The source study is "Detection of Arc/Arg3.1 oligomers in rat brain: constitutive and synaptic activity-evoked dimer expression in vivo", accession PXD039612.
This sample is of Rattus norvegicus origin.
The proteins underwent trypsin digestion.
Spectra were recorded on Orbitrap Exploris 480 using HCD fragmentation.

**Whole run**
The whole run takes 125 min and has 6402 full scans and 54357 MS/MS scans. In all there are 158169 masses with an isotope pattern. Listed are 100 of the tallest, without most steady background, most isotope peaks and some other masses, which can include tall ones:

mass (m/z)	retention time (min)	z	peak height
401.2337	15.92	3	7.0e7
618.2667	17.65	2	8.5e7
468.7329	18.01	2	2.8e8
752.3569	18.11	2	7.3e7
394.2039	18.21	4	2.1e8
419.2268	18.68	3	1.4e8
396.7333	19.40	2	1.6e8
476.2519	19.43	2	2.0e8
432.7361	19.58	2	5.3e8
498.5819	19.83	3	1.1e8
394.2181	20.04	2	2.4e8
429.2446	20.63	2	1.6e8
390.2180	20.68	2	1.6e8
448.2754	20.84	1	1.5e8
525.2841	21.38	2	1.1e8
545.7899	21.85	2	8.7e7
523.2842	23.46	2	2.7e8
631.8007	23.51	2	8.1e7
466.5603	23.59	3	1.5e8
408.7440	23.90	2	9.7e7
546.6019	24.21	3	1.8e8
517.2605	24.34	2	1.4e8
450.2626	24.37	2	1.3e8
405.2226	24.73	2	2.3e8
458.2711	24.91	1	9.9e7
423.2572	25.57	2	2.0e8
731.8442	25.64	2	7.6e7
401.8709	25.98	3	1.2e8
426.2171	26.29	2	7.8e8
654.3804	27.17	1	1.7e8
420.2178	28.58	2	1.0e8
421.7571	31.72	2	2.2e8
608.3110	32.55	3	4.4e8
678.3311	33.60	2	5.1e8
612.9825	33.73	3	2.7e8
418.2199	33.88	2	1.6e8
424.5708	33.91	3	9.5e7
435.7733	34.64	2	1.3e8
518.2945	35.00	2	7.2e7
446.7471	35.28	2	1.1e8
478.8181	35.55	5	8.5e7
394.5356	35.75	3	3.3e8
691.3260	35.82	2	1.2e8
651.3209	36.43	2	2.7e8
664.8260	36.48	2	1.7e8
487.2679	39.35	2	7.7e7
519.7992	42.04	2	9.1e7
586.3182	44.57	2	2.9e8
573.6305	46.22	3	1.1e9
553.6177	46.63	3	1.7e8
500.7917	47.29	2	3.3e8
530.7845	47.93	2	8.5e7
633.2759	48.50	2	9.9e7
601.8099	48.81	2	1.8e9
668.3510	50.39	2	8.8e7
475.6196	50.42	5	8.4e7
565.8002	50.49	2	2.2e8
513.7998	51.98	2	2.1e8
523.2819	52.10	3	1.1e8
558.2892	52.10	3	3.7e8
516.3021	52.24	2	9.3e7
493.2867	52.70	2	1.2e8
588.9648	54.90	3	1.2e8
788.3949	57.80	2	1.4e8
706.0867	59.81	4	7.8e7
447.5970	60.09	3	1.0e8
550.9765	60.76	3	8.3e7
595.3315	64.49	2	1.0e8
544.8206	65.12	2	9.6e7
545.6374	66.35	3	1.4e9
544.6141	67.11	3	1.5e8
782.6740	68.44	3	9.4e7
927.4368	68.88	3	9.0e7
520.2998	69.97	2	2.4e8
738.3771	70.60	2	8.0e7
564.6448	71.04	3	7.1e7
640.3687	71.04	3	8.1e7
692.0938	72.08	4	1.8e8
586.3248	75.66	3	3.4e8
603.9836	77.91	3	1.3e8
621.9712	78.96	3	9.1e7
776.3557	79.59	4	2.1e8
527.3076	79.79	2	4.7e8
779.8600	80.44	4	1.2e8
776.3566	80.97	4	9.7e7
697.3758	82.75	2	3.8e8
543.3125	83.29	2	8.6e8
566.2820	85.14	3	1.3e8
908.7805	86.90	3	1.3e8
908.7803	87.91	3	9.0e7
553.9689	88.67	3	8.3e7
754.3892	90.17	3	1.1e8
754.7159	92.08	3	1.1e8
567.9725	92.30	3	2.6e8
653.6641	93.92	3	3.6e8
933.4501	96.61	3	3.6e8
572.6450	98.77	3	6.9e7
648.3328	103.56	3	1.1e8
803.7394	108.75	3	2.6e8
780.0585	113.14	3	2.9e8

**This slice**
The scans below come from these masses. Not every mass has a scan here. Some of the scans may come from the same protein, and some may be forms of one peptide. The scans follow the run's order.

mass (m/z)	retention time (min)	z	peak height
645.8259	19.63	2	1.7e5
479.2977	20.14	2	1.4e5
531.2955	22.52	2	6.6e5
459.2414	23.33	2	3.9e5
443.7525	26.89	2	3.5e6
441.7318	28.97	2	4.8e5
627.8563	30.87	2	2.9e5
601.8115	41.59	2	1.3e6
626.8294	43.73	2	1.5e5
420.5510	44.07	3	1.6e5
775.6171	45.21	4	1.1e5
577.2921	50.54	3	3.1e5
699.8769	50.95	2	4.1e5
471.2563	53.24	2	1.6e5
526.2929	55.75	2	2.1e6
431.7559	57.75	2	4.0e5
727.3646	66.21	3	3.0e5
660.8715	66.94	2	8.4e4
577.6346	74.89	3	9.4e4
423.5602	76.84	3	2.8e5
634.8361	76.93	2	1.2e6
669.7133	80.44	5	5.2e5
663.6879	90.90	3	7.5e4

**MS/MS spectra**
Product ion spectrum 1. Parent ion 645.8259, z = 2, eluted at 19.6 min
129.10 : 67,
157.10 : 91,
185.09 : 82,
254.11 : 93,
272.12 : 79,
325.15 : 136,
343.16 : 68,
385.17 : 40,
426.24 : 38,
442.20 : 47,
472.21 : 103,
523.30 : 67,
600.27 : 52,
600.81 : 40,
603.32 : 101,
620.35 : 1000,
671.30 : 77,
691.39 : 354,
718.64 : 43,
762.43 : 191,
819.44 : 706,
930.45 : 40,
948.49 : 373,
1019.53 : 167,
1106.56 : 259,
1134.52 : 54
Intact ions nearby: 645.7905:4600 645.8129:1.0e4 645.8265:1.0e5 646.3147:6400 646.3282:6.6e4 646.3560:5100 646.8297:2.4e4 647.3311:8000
Peak assignments: {"157.10": "a2", "185.09": "b2", "254.11": "b3-H2O", "272.12": "b3", "325.15": "b4-H2O", "343.16": "b4", "385.17": "internal PSAE", "426.24": "y4", "442.20": "internal PSAEG", "472.21": "b5", "523.30": "y5", "600.27": "b7", "603.32": "y6-NH3", "620.35": "y6", "671.30": "b8", "691.39": "y7", "762.43": "y8", "819.44": "y9", "948.49": "y10", "1019.53": "y11", "1106.56": "y12"}
Putative peptide: SPSAEGAAPPPGPR
How sure: almost certain, 99%

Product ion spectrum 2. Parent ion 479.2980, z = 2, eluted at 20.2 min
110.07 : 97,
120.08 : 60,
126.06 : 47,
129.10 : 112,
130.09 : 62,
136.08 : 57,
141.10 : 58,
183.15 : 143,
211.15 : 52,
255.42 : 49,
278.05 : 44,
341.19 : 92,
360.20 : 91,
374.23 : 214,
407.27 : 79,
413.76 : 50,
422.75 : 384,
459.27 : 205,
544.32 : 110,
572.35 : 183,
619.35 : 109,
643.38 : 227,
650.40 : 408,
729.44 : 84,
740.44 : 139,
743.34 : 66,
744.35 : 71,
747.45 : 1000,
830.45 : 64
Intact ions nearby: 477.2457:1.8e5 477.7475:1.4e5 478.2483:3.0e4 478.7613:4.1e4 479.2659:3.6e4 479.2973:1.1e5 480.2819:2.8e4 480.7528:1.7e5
Peak assignments: {"110.07": "imm. H", "129.10": "y1-H2O", "130.09": "y1-NH3", "183.15": "a2", "211.15": "b2", "341.19": "y3", "374.23": "y7++", "407.27": "internal PPLV", "422.75": "y8++", "650.40": "y6", "747.45": "y7"}
Putative peptide: IPPPLVHGK
How sure: more likely than not, 80%

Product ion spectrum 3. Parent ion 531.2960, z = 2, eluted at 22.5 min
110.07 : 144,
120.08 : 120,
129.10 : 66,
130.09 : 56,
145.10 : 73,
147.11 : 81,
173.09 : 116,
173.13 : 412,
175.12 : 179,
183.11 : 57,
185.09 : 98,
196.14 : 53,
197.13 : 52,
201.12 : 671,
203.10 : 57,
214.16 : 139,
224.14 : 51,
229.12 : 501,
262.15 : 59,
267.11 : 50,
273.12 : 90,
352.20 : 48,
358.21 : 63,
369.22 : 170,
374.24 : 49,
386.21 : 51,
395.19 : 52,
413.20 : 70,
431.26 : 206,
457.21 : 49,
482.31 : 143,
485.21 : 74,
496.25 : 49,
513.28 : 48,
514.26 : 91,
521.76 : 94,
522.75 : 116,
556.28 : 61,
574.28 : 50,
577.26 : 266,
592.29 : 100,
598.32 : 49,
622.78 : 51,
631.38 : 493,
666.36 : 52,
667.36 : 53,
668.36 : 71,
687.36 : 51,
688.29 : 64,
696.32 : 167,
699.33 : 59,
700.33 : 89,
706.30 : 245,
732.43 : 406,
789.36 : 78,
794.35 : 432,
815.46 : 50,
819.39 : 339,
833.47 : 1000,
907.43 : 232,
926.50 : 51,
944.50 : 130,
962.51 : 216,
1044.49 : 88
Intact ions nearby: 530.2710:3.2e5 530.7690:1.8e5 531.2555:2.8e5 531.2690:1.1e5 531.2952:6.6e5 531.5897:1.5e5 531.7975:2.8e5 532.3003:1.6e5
Peak assignments: {"129.10": "y1-H2O", "130.09": "y1-NH3", "147.11": "y1", "185.09": "internal TT-H2O", "201.12": "a2", "203.10": "internal TT", "229.12": "b2", "273.12": "internal TGN", "374.24": "y3", "413.20": "b4-H2O", "431.26": "y4", "631.38": "y6", "732.43": "y7", "815.46": "y8-H2O", "833.47": "y8", "944.50": "y9-H2O", "962.51": "y9"}
Putative peptide: VETTVTGNIK
How sure: almost certain, 99%

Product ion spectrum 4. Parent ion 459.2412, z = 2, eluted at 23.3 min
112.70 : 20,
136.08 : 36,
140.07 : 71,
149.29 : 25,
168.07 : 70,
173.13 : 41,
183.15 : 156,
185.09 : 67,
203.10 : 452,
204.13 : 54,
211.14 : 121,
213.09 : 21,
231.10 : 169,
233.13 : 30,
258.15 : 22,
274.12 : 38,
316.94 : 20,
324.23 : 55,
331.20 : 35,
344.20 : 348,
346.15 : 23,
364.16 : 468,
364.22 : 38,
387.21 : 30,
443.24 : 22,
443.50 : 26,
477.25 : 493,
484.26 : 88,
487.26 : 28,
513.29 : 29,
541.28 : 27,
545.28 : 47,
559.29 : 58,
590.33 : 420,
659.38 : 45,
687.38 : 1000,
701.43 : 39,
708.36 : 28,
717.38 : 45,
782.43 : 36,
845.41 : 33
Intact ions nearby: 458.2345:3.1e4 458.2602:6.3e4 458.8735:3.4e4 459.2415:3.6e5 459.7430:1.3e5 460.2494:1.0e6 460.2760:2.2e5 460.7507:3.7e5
Peak assignments: {"183.15": "internal PL-CO", "203.10": "a2", "204.13": "y2", "211.14": "internal PL", "213.09": "b2-H2O", "231.10": "b2", "274.12": "internal IC(+57.02)", "324.23": "internal PLI", "344.20": "y6++", "346.15": "y3-H2O", "364.16": "y3", "477.25": "y4", "484.26": "internal PLIC(+57.02)", "541.28": "internal PLIC(+57.02)G", "590.33": "y5", "687.38": "y6"}
Putative peptide: TEPLIC(+57.02)GK
How sure: almost certain, 99%

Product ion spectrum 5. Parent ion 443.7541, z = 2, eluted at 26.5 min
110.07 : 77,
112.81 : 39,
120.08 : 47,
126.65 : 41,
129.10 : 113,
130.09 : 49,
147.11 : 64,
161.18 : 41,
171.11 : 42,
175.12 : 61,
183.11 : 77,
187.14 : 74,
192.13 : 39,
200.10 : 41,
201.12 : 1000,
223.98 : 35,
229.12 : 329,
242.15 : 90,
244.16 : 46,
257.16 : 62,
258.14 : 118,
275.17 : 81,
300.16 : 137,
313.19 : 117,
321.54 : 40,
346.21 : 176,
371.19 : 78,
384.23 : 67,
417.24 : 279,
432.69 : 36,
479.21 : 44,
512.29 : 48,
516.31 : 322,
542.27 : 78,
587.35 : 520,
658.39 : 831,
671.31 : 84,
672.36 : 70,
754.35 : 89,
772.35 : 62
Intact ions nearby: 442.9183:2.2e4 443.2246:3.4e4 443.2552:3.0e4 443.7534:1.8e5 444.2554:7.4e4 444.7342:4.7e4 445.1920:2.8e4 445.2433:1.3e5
Peak assignments: {"129.10": "y1-H2O", "130.09": "y1-NH3", "147.11": "y1", "171.11": "internal AV", "200.10": "internal AQ", "201.12": "a2", "229.12": "b2", "242.15": "internal AAV", "257.16": "y2-H2O", "258.14": "y2-NH3", "275.17": "y2", "300.16": "b3", "313.19": "internal AAVA", "346.21": "y3", "371.19": "b4", "417.24": "y4", "516.31": "y5", "587.35": "y6", "658.39": "y7"}
Putative peptide: DLAAVAAQK
How sure: almost certain, 99%

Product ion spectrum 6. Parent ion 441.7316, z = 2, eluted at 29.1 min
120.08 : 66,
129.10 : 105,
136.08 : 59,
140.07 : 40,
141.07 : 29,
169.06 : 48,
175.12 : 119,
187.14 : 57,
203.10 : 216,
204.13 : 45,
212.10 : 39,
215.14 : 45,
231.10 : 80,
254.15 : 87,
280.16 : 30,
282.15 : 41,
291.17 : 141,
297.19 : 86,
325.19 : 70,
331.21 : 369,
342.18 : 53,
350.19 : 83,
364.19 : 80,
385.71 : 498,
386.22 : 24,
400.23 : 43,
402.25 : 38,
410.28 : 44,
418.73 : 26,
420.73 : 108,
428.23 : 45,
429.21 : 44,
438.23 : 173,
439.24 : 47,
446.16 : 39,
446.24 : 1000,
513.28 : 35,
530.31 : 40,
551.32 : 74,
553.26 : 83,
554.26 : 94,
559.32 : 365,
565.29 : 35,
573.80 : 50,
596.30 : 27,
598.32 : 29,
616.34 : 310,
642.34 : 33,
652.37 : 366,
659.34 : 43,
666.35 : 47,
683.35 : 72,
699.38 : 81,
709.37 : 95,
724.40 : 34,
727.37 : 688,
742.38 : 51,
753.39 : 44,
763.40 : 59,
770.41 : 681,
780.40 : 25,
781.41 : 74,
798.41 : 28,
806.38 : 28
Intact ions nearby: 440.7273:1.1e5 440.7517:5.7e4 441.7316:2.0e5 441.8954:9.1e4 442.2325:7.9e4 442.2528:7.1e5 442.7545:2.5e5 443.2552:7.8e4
Peak assignments: {"120.08": "imm. F", "129.10": "y1-H2O", "203.10": "a2", "204.13": "y2", "231.10": "b2", "291.17": "y3", "438.23": "y4", "551.32": "y5", "652.37": "y6", "763.40": "y7-H2O", "781.41": "y7"}
Putative peptide: TETLFSGK
How sure: almost certain, 99%

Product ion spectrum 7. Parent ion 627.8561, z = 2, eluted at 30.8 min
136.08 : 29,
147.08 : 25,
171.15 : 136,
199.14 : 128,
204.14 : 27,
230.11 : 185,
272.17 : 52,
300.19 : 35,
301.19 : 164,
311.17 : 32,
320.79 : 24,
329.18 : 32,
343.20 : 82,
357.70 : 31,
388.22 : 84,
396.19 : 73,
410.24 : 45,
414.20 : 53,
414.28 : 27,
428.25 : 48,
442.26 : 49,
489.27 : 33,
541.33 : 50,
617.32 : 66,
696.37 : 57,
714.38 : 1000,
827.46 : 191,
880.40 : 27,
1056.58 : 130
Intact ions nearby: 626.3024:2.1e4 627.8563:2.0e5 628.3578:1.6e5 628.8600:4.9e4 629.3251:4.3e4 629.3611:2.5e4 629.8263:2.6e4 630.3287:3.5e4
Peak assignments: {"171.15": "a2", "199.14": "b2", "204.14": "y2", "230.11": "internal TQ", "300.19": "b3", "301.19": "y3", "311.17": "internal VTQ-H2O", "329.18": "internal VTQ", "343.20": "internal TQL", "357.70": "y8++", "388.22": "y4", "410.24": "b4-H2O", "414.20": "internal PGATS", "428.25": "b4", "442.26": "internal VTQL", "489.27": "y5", "541.33": "b5", "617.32": "y7", "696.37": "y8-H2O", "714.38": "y8", "827.46": "y9", "1056.58": "y11"}
Putative peptide: VVTQLPGATSPGK
How sure: almost certain, 99%

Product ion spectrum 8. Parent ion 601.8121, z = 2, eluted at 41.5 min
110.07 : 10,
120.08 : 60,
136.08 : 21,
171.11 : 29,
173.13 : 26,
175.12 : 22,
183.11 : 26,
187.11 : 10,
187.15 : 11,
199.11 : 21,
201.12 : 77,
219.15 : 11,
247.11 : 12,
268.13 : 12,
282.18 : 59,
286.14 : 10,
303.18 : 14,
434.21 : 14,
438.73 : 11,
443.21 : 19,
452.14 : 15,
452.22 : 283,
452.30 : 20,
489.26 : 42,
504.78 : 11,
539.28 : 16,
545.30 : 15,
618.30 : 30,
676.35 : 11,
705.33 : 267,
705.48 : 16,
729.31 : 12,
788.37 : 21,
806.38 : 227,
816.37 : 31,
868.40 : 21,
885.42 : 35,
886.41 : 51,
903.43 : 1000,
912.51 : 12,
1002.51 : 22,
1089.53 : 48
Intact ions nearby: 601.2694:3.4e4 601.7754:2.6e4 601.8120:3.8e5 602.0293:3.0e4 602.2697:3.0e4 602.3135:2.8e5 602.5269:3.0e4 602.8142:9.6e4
Peak assignments: {"171.11": "internal PT-CO", "173.13": "a2", "175.12": "y1", "183.11": "b2-H2O", "187.11": "internal SV", "199.11": "internal PT", "201.12": "b2", "282.18": "b3-H2O", "286.14": "internal PTS", "303.18": "y2", "443.21": "y7-H2O++", "452.22": "y7++", "489.26": "y3", "618.30": "y4", "705.33": "y5", "788.37": "y6-H2O", "806.38": "y6", "885.42": "y7-H2O", "886.41": "y7-NH3", "903.43": "y7", "1002.51": "y8", "1089.53": "y9"}
Putative peptide: LSVPTSEWQR
How sure: almost certain, 99%

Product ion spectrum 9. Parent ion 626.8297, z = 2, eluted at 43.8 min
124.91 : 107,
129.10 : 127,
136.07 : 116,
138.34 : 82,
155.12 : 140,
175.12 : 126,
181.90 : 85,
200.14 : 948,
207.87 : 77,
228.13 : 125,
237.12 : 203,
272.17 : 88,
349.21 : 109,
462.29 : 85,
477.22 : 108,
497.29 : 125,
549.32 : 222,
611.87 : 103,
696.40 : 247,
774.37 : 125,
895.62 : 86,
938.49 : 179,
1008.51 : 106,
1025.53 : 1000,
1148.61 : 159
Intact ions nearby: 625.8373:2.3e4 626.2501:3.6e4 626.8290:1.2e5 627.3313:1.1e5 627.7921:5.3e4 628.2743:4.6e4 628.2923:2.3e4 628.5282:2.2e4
Peak assignments: {"129.10": "y1-H2O", "200.14": "a2", "228.13": "b2", "349.21": "y3", "549.32": "y5", "696.40": "y6", "938.49": "y8", "1025.53": "y9"}
Putative peptide: NISNQFSITTK
How sure: almost certain, 99%

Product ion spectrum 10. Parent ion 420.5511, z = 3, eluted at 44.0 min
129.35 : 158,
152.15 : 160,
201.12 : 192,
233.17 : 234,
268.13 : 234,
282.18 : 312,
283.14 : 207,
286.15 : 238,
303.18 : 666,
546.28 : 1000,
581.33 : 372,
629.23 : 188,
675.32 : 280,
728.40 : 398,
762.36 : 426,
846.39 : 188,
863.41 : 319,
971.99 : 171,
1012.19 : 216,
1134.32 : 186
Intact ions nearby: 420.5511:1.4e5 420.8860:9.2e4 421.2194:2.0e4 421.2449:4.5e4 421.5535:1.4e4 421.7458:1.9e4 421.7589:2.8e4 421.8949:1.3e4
Peak assignments: -
Putative peptide: unassigned

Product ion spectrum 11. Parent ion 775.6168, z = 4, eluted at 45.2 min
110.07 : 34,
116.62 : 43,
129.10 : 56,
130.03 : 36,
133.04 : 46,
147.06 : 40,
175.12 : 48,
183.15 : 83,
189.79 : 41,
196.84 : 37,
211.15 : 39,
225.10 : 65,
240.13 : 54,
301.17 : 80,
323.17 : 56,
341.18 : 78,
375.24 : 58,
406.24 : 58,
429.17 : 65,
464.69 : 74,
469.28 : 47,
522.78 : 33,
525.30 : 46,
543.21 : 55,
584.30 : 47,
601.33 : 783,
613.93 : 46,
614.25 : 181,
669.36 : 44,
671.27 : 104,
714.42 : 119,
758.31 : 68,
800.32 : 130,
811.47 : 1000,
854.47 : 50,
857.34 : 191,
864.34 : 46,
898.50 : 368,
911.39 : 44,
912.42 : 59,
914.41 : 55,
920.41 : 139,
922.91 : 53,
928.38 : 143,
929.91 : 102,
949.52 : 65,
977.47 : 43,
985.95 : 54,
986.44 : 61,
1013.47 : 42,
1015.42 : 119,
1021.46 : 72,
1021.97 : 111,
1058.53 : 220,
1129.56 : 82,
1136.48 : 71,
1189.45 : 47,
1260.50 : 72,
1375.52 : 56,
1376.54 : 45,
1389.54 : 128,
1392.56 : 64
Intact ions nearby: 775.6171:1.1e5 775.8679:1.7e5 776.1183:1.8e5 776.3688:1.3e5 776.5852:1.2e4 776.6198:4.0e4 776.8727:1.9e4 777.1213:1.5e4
Peak assignments: {"110.07": "imm. H", "133.04": "imm. C(cam)", "175.12": "y1", "183.15": "internal PL-CO", "211.15": "internal PL", "225.10": "b2", "301.17": "y5++", "341.18": "internal PVGS", "375.24": "y3", "406.24": "y7++", "429.17": "b10++", "464.69": "b11++", "525.30": "internal PVGSLA", "543.21": "b6", "584.30": "y5-NH3", "601.33": "y5", "614.25": "b7", "671.27": "b8", "714.42": "y6", "800.32": "b9", "811.47": "y7", "857.34": "b10", "898.50": "y8", "920.41": "b20-H2O++", "928.38": "b11", "985.95": "b21++", "1015.42": "b12", "1021.46": "b22++", "1021.97": "b22++ 13C", "1058.53": "y9", "1129.56": "y10", "1136.48": "b24-NH3++", "1189.45": "b13", "1260.50": "b14", "1389.54": "b15"}
Putative peptide: HSSSSGAGEGASC(+71.04)AEKPVGSLAC(+57.02)SPLPETVR
How sure: highly likely, 85%

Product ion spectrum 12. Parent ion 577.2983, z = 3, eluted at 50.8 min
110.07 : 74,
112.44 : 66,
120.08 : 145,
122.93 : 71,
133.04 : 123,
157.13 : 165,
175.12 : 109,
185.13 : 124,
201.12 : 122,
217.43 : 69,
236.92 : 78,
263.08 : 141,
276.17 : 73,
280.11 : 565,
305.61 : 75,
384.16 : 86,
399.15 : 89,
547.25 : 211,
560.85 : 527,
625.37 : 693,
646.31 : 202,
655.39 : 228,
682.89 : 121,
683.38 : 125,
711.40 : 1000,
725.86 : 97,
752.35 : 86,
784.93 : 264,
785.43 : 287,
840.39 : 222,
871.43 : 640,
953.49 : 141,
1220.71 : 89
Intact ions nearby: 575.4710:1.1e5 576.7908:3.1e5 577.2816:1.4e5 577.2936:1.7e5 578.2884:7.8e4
Peak assignments: {"120.08": "imm. F", "133.04": "a1", "175.12": "y1", "280.11": "a2", "560.85": "y10++", "625.37": "y11++", "655.39": "y6", "682.89": "y12++", "711.40": "y13++", "784.93": "y14++", "785.43": "y14++ 13C"}
Putative peptide: C(+57.02)FGDEPVLRPAAQIR picked at isotope +1
How sure: almost certain, 99%

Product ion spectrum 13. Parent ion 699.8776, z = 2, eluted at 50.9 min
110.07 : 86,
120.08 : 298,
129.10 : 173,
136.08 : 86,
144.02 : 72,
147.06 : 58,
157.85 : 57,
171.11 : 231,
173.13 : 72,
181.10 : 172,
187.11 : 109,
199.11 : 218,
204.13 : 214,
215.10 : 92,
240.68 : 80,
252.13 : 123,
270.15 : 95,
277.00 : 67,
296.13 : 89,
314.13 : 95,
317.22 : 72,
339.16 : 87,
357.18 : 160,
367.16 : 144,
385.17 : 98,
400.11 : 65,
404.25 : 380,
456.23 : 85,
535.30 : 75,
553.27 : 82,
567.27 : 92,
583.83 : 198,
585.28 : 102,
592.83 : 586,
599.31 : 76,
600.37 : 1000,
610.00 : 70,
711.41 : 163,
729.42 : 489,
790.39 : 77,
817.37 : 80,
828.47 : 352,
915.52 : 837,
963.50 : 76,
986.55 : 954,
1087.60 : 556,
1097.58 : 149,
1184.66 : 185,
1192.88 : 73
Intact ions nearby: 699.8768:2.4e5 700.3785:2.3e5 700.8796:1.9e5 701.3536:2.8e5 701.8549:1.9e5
Peak assignments: {"129.10": "y1-H2O", "171.11": "internal LG", "181.10": "internal PT-H2O", "187.11": "a2", "199.11": "internal PT", "204.13": "y2", "215.10": "b2", "252.13": "internal PTA-H2O", "270.15": "internal PTA", "296.13": "internal DPT-H2O", "314.13": "internal DPT", "317.22": "y3", "357.18": "internal PTAS", "385.17": "internal DPTA", "404.25": "y4", "535.30": "y11-H2O++", "553.27": "b6-H2O", "583.83": "y12-H2O++", "592.83": "y12++", "600.37": "y6", "711.41": "y7-H2O", "729.42": "y7", "828.47": "y8", "915.52": "y9", "986.55": "y10", "1087.60": "y11", "1184.66": "y12"}
Putative peptide: VDPTASVEPVSLGK
How sure: almost certain, 99%

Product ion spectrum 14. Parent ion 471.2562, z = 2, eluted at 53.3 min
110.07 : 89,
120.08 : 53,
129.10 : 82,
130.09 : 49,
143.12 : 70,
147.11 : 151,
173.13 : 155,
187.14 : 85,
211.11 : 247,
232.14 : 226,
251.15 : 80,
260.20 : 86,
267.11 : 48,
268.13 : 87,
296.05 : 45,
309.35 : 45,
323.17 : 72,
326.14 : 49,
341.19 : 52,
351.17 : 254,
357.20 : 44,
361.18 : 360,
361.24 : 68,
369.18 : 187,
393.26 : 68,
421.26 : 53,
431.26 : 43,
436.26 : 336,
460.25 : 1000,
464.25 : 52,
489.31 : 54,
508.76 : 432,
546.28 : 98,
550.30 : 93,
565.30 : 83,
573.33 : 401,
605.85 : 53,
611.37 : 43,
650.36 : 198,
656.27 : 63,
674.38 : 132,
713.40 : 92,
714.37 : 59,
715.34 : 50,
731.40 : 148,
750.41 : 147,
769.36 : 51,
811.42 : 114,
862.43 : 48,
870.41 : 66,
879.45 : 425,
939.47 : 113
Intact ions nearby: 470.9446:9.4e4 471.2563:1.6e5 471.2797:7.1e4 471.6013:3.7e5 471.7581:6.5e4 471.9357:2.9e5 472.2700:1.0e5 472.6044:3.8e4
Peak assignments: {"211.11": "b2", "268.13": "b3", "351.17": "b4-H2O", "357.20": "y7-H2O++", "369.18": "b4", "573.33": "y5", "674.38": "y6", "713.40": "y7-H2O", "731.40": "y7"}
Putative peptide: (-17.03)-QVGTDGLLR
How sure: highly likely, 90%

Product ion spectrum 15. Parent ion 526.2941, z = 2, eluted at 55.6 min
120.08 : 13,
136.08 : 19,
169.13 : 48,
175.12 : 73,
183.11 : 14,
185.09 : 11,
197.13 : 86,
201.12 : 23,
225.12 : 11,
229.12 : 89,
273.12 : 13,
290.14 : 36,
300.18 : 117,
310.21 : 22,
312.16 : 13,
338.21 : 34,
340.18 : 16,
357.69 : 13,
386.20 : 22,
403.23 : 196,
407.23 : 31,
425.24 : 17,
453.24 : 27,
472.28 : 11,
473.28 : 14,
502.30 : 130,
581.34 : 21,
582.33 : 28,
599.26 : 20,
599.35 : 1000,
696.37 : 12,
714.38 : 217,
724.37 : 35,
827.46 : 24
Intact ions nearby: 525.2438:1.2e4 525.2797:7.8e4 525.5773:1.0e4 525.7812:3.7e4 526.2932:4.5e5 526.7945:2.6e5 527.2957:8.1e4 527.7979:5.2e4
Peak assignments: -
Putative peptide: unidentified

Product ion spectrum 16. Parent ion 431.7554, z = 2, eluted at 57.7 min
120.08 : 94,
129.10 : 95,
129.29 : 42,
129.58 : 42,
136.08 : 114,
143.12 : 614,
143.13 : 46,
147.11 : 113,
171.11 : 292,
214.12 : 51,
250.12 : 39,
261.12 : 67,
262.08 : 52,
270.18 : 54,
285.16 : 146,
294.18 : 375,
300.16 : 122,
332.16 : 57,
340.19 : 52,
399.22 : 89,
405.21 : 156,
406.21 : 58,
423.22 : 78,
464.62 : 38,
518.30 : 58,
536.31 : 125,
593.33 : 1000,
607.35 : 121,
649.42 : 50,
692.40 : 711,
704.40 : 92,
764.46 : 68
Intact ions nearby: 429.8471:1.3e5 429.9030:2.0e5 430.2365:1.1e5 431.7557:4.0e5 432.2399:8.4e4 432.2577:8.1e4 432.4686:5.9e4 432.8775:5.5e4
Peak assignments: {"120.08": "imm. F", "129.10": "y1-H2O", "143.12": "a2", "147.11": "y1", "171.11": "b2", "270.18": "b3", "294.18": "y2", "300.16": "internal GIE", "399.22": "internal VGIE", "405.21": "y3-H2O", "423.22": "y3", "518.30": "y4-H2O", "536.31": "y4", "593.33": "y5", "692.40": "y6"}
Putative peptide: GLVGIEFK
How sure: almost certain, 99%

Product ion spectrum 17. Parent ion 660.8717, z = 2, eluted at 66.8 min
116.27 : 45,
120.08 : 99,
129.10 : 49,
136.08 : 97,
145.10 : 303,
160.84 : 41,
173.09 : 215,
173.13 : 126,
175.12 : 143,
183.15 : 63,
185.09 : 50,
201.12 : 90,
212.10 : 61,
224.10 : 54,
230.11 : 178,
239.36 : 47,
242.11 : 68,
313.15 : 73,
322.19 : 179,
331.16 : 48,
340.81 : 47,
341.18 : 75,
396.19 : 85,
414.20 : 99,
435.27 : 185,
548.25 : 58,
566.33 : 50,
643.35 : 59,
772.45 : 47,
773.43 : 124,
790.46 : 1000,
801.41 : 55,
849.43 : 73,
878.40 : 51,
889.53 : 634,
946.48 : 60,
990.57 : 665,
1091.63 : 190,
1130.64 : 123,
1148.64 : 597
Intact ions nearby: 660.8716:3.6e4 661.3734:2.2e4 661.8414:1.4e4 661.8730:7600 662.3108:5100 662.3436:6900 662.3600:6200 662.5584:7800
Peak assignments: {"120.08": "imm. F", "145.10": "a2", "173.09": "b2", "173.13": "internal TV-CO", "175.12": "y1", "201.12": "internal TV", "212.10": "b3-H2O", "230.11": "b3", "313.15": "b4-H2O", "322.19": "y2", "331.16": "b4", "414.20": "b5-H2O", "435.27": "y3", "773.43": "y6-NH3", "790.46": "y6", "889.53": "y7", "990.57": "y8", "1091.63": "y9", "1130.64": "y10-H2O", "1148.64": "y10"}
Putative peptide: TAGTTVQNILFR
How sure: highly likely, 90%

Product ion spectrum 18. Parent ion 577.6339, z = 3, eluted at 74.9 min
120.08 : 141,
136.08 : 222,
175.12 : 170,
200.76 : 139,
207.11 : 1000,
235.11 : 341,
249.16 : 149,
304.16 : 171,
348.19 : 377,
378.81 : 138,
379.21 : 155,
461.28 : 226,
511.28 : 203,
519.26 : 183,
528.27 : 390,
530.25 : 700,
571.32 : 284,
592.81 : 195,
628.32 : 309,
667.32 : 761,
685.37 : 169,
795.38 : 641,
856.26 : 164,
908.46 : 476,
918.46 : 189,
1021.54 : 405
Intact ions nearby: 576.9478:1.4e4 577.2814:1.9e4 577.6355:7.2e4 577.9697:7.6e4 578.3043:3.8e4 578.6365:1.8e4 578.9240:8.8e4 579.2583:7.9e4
Peak assignments: {"120.08": "imm. F", "136.08": "imm. Y", "175.12": "y1", "207.11": "a2", "235.11": "b2", "304.16": "y2", "348.19": "internal LAY", "379.21": "internal LQH", "461.28": "internal LAYL", "511.28": "y8++", "530.25": "y4", "592.81": "y9++", "628.32": "y10++", "667.32": "y5", "795.38": "y6", "908.46": "y7", "1021.54": "y8"}
Putative peptide: SFQLAYLLQHPEER
How sure: almost certain, 99%

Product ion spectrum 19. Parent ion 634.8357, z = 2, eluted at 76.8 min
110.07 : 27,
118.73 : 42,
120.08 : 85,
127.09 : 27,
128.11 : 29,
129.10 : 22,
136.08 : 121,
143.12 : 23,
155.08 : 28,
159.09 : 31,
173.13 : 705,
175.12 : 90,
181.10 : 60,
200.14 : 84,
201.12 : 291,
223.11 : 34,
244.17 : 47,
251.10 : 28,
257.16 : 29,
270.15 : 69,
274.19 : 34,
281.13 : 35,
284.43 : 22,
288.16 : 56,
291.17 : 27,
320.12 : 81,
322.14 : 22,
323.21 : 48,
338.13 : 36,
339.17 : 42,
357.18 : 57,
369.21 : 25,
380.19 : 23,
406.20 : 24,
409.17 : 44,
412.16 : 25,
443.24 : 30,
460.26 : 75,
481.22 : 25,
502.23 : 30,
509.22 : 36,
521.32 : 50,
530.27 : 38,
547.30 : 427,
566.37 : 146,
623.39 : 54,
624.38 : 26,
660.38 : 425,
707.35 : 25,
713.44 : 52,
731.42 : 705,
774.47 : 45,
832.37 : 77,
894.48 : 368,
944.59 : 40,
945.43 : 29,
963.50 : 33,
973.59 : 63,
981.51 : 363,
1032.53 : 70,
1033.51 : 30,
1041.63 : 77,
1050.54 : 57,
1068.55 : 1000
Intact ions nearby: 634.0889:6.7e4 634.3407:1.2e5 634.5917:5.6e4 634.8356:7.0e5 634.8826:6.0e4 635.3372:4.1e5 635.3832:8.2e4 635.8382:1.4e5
Peak assignments: {"136.08": "imm. Y", "159.09": "imm. W", "173.13": "a2", "175.12": "y1", "201.12": "b2", "223.11": "internal SY-CO", "251.10": "internal SY", "257.16": "y2-NH3", "270.15": "b3-H2O", "274.19": "y2", "288.16": "b3", "320.12": "internal SSY-H2O", "338.13": "internal SSY", "357.18": "b4-H2O", "443.24": "y3-NH3", "460.26": "y3", "731.42": "y6", "894.48": "y7", "963.50": "y8-H2O", "981.51": "y8", "1050.54": "y9-H2O", "1068.55": "y9"}
Putative peptide: SLSSYTVAWVR
How sure: almost certain, 99%

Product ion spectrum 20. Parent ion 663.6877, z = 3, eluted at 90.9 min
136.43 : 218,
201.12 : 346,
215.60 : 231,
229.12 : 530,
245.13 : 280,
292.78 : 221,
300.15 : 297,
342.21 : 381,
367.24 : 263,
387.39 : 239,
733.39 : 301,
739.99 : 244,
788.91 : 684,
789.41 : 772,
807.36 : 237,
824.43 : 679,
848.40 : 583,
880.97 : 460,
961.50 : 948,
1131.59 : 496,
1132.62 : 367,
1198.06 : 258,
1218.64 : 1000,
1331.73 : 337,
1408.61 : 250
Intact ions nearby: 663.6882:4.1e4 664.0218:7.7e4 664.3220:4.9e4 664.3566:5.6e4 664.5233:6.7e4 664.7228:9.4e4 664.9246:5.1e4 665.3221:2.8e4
Peak assignments: {"201.12": "a2", "229.12": "b2", "342.21": "b3", "733.39": "y6", "788.91": "y15++", "789.41": "y15++ 13C", "824.43": "y16++", "848.40": "y7", "880.97": "y17++", "961.50": "y8", "1131.59": "y10", "1218.64": "y11", "1331.73": "y12"}
Putative peptide: IDLAGSTLSGILDKDLSDR
How sure: almost certain, 99%

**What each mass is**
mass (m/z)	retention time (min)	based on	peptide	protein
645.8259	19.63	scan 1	SPSAEGAAPPPGPR	Gprin1
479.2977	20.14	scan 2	IPPPLVHGK (uncertain)	Ckmt1, if the peptide is right
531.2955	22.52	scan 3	VETTVTGNIK	Gprin1
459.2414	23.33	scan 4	TEPLIC(+57.02)GK	Gprin1
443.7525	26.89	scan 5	DLAAVAAQK	Gprin1
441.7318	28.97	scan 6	TETLFSGK	Gprin1
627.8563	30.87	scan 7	VVTQLPGATSPGK	Gprin1
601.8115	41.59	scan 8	LSVPTSEWQR	-
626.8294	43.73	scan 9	NISNQFSITTK	Scrn3
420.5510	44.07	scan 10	unlabelled	-
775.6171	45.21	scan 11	HSSSSGAGEGASC(+71.04)AEKPVGSLAC(+57.02)SPLPETVR	Gprin1
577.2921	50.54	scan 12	C(+57.02)FGDEPVLRPAAQIR picked at isotope +1	Gal3st3
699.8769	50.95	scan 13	VDPTASVEPVSLGK	Gprin1
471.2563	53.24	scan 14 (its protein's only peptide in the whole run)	(-17.03)-QVGTDGLLR	Asxl1 (rests on one peptide)
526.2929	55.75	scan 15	unlabelled	-
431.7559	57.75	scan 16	GLVGIEFK	Dsp
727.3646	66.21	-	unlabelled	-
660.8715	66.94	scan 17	TAGTTVQNILFR	Gal3st3
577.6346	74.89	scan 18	SFQLAYLLQHPEER	Sh2d5
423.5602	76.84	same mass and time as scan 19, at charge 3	SLSSYTVAWVR	-
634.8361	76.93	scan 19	SLSSYTVAWVR	-
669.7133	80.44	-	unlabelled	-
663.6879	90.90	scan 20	IDLAGSTLSGILDKDLSDR	Sh3kbp1

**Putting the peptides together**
- Scans 1, 3, 4, 5, 6, 7, 11 and 13: 8 peptides of G protein-regulated inducer of neurite outgrowth 1 (Gprin1, A0A8I6AJM0). These scans cover residues 29-59, 132-139, 375-382, 391-400, 549-561, 584-597 and 666-688 of its 914 residues.
- Scans 12 and 17: 2 peptides of Galactose-3-O-sulfotransferase 3 (Gal3st3, F7F952). These scans cover residues 74-85 and 335-349 of its 432 residues.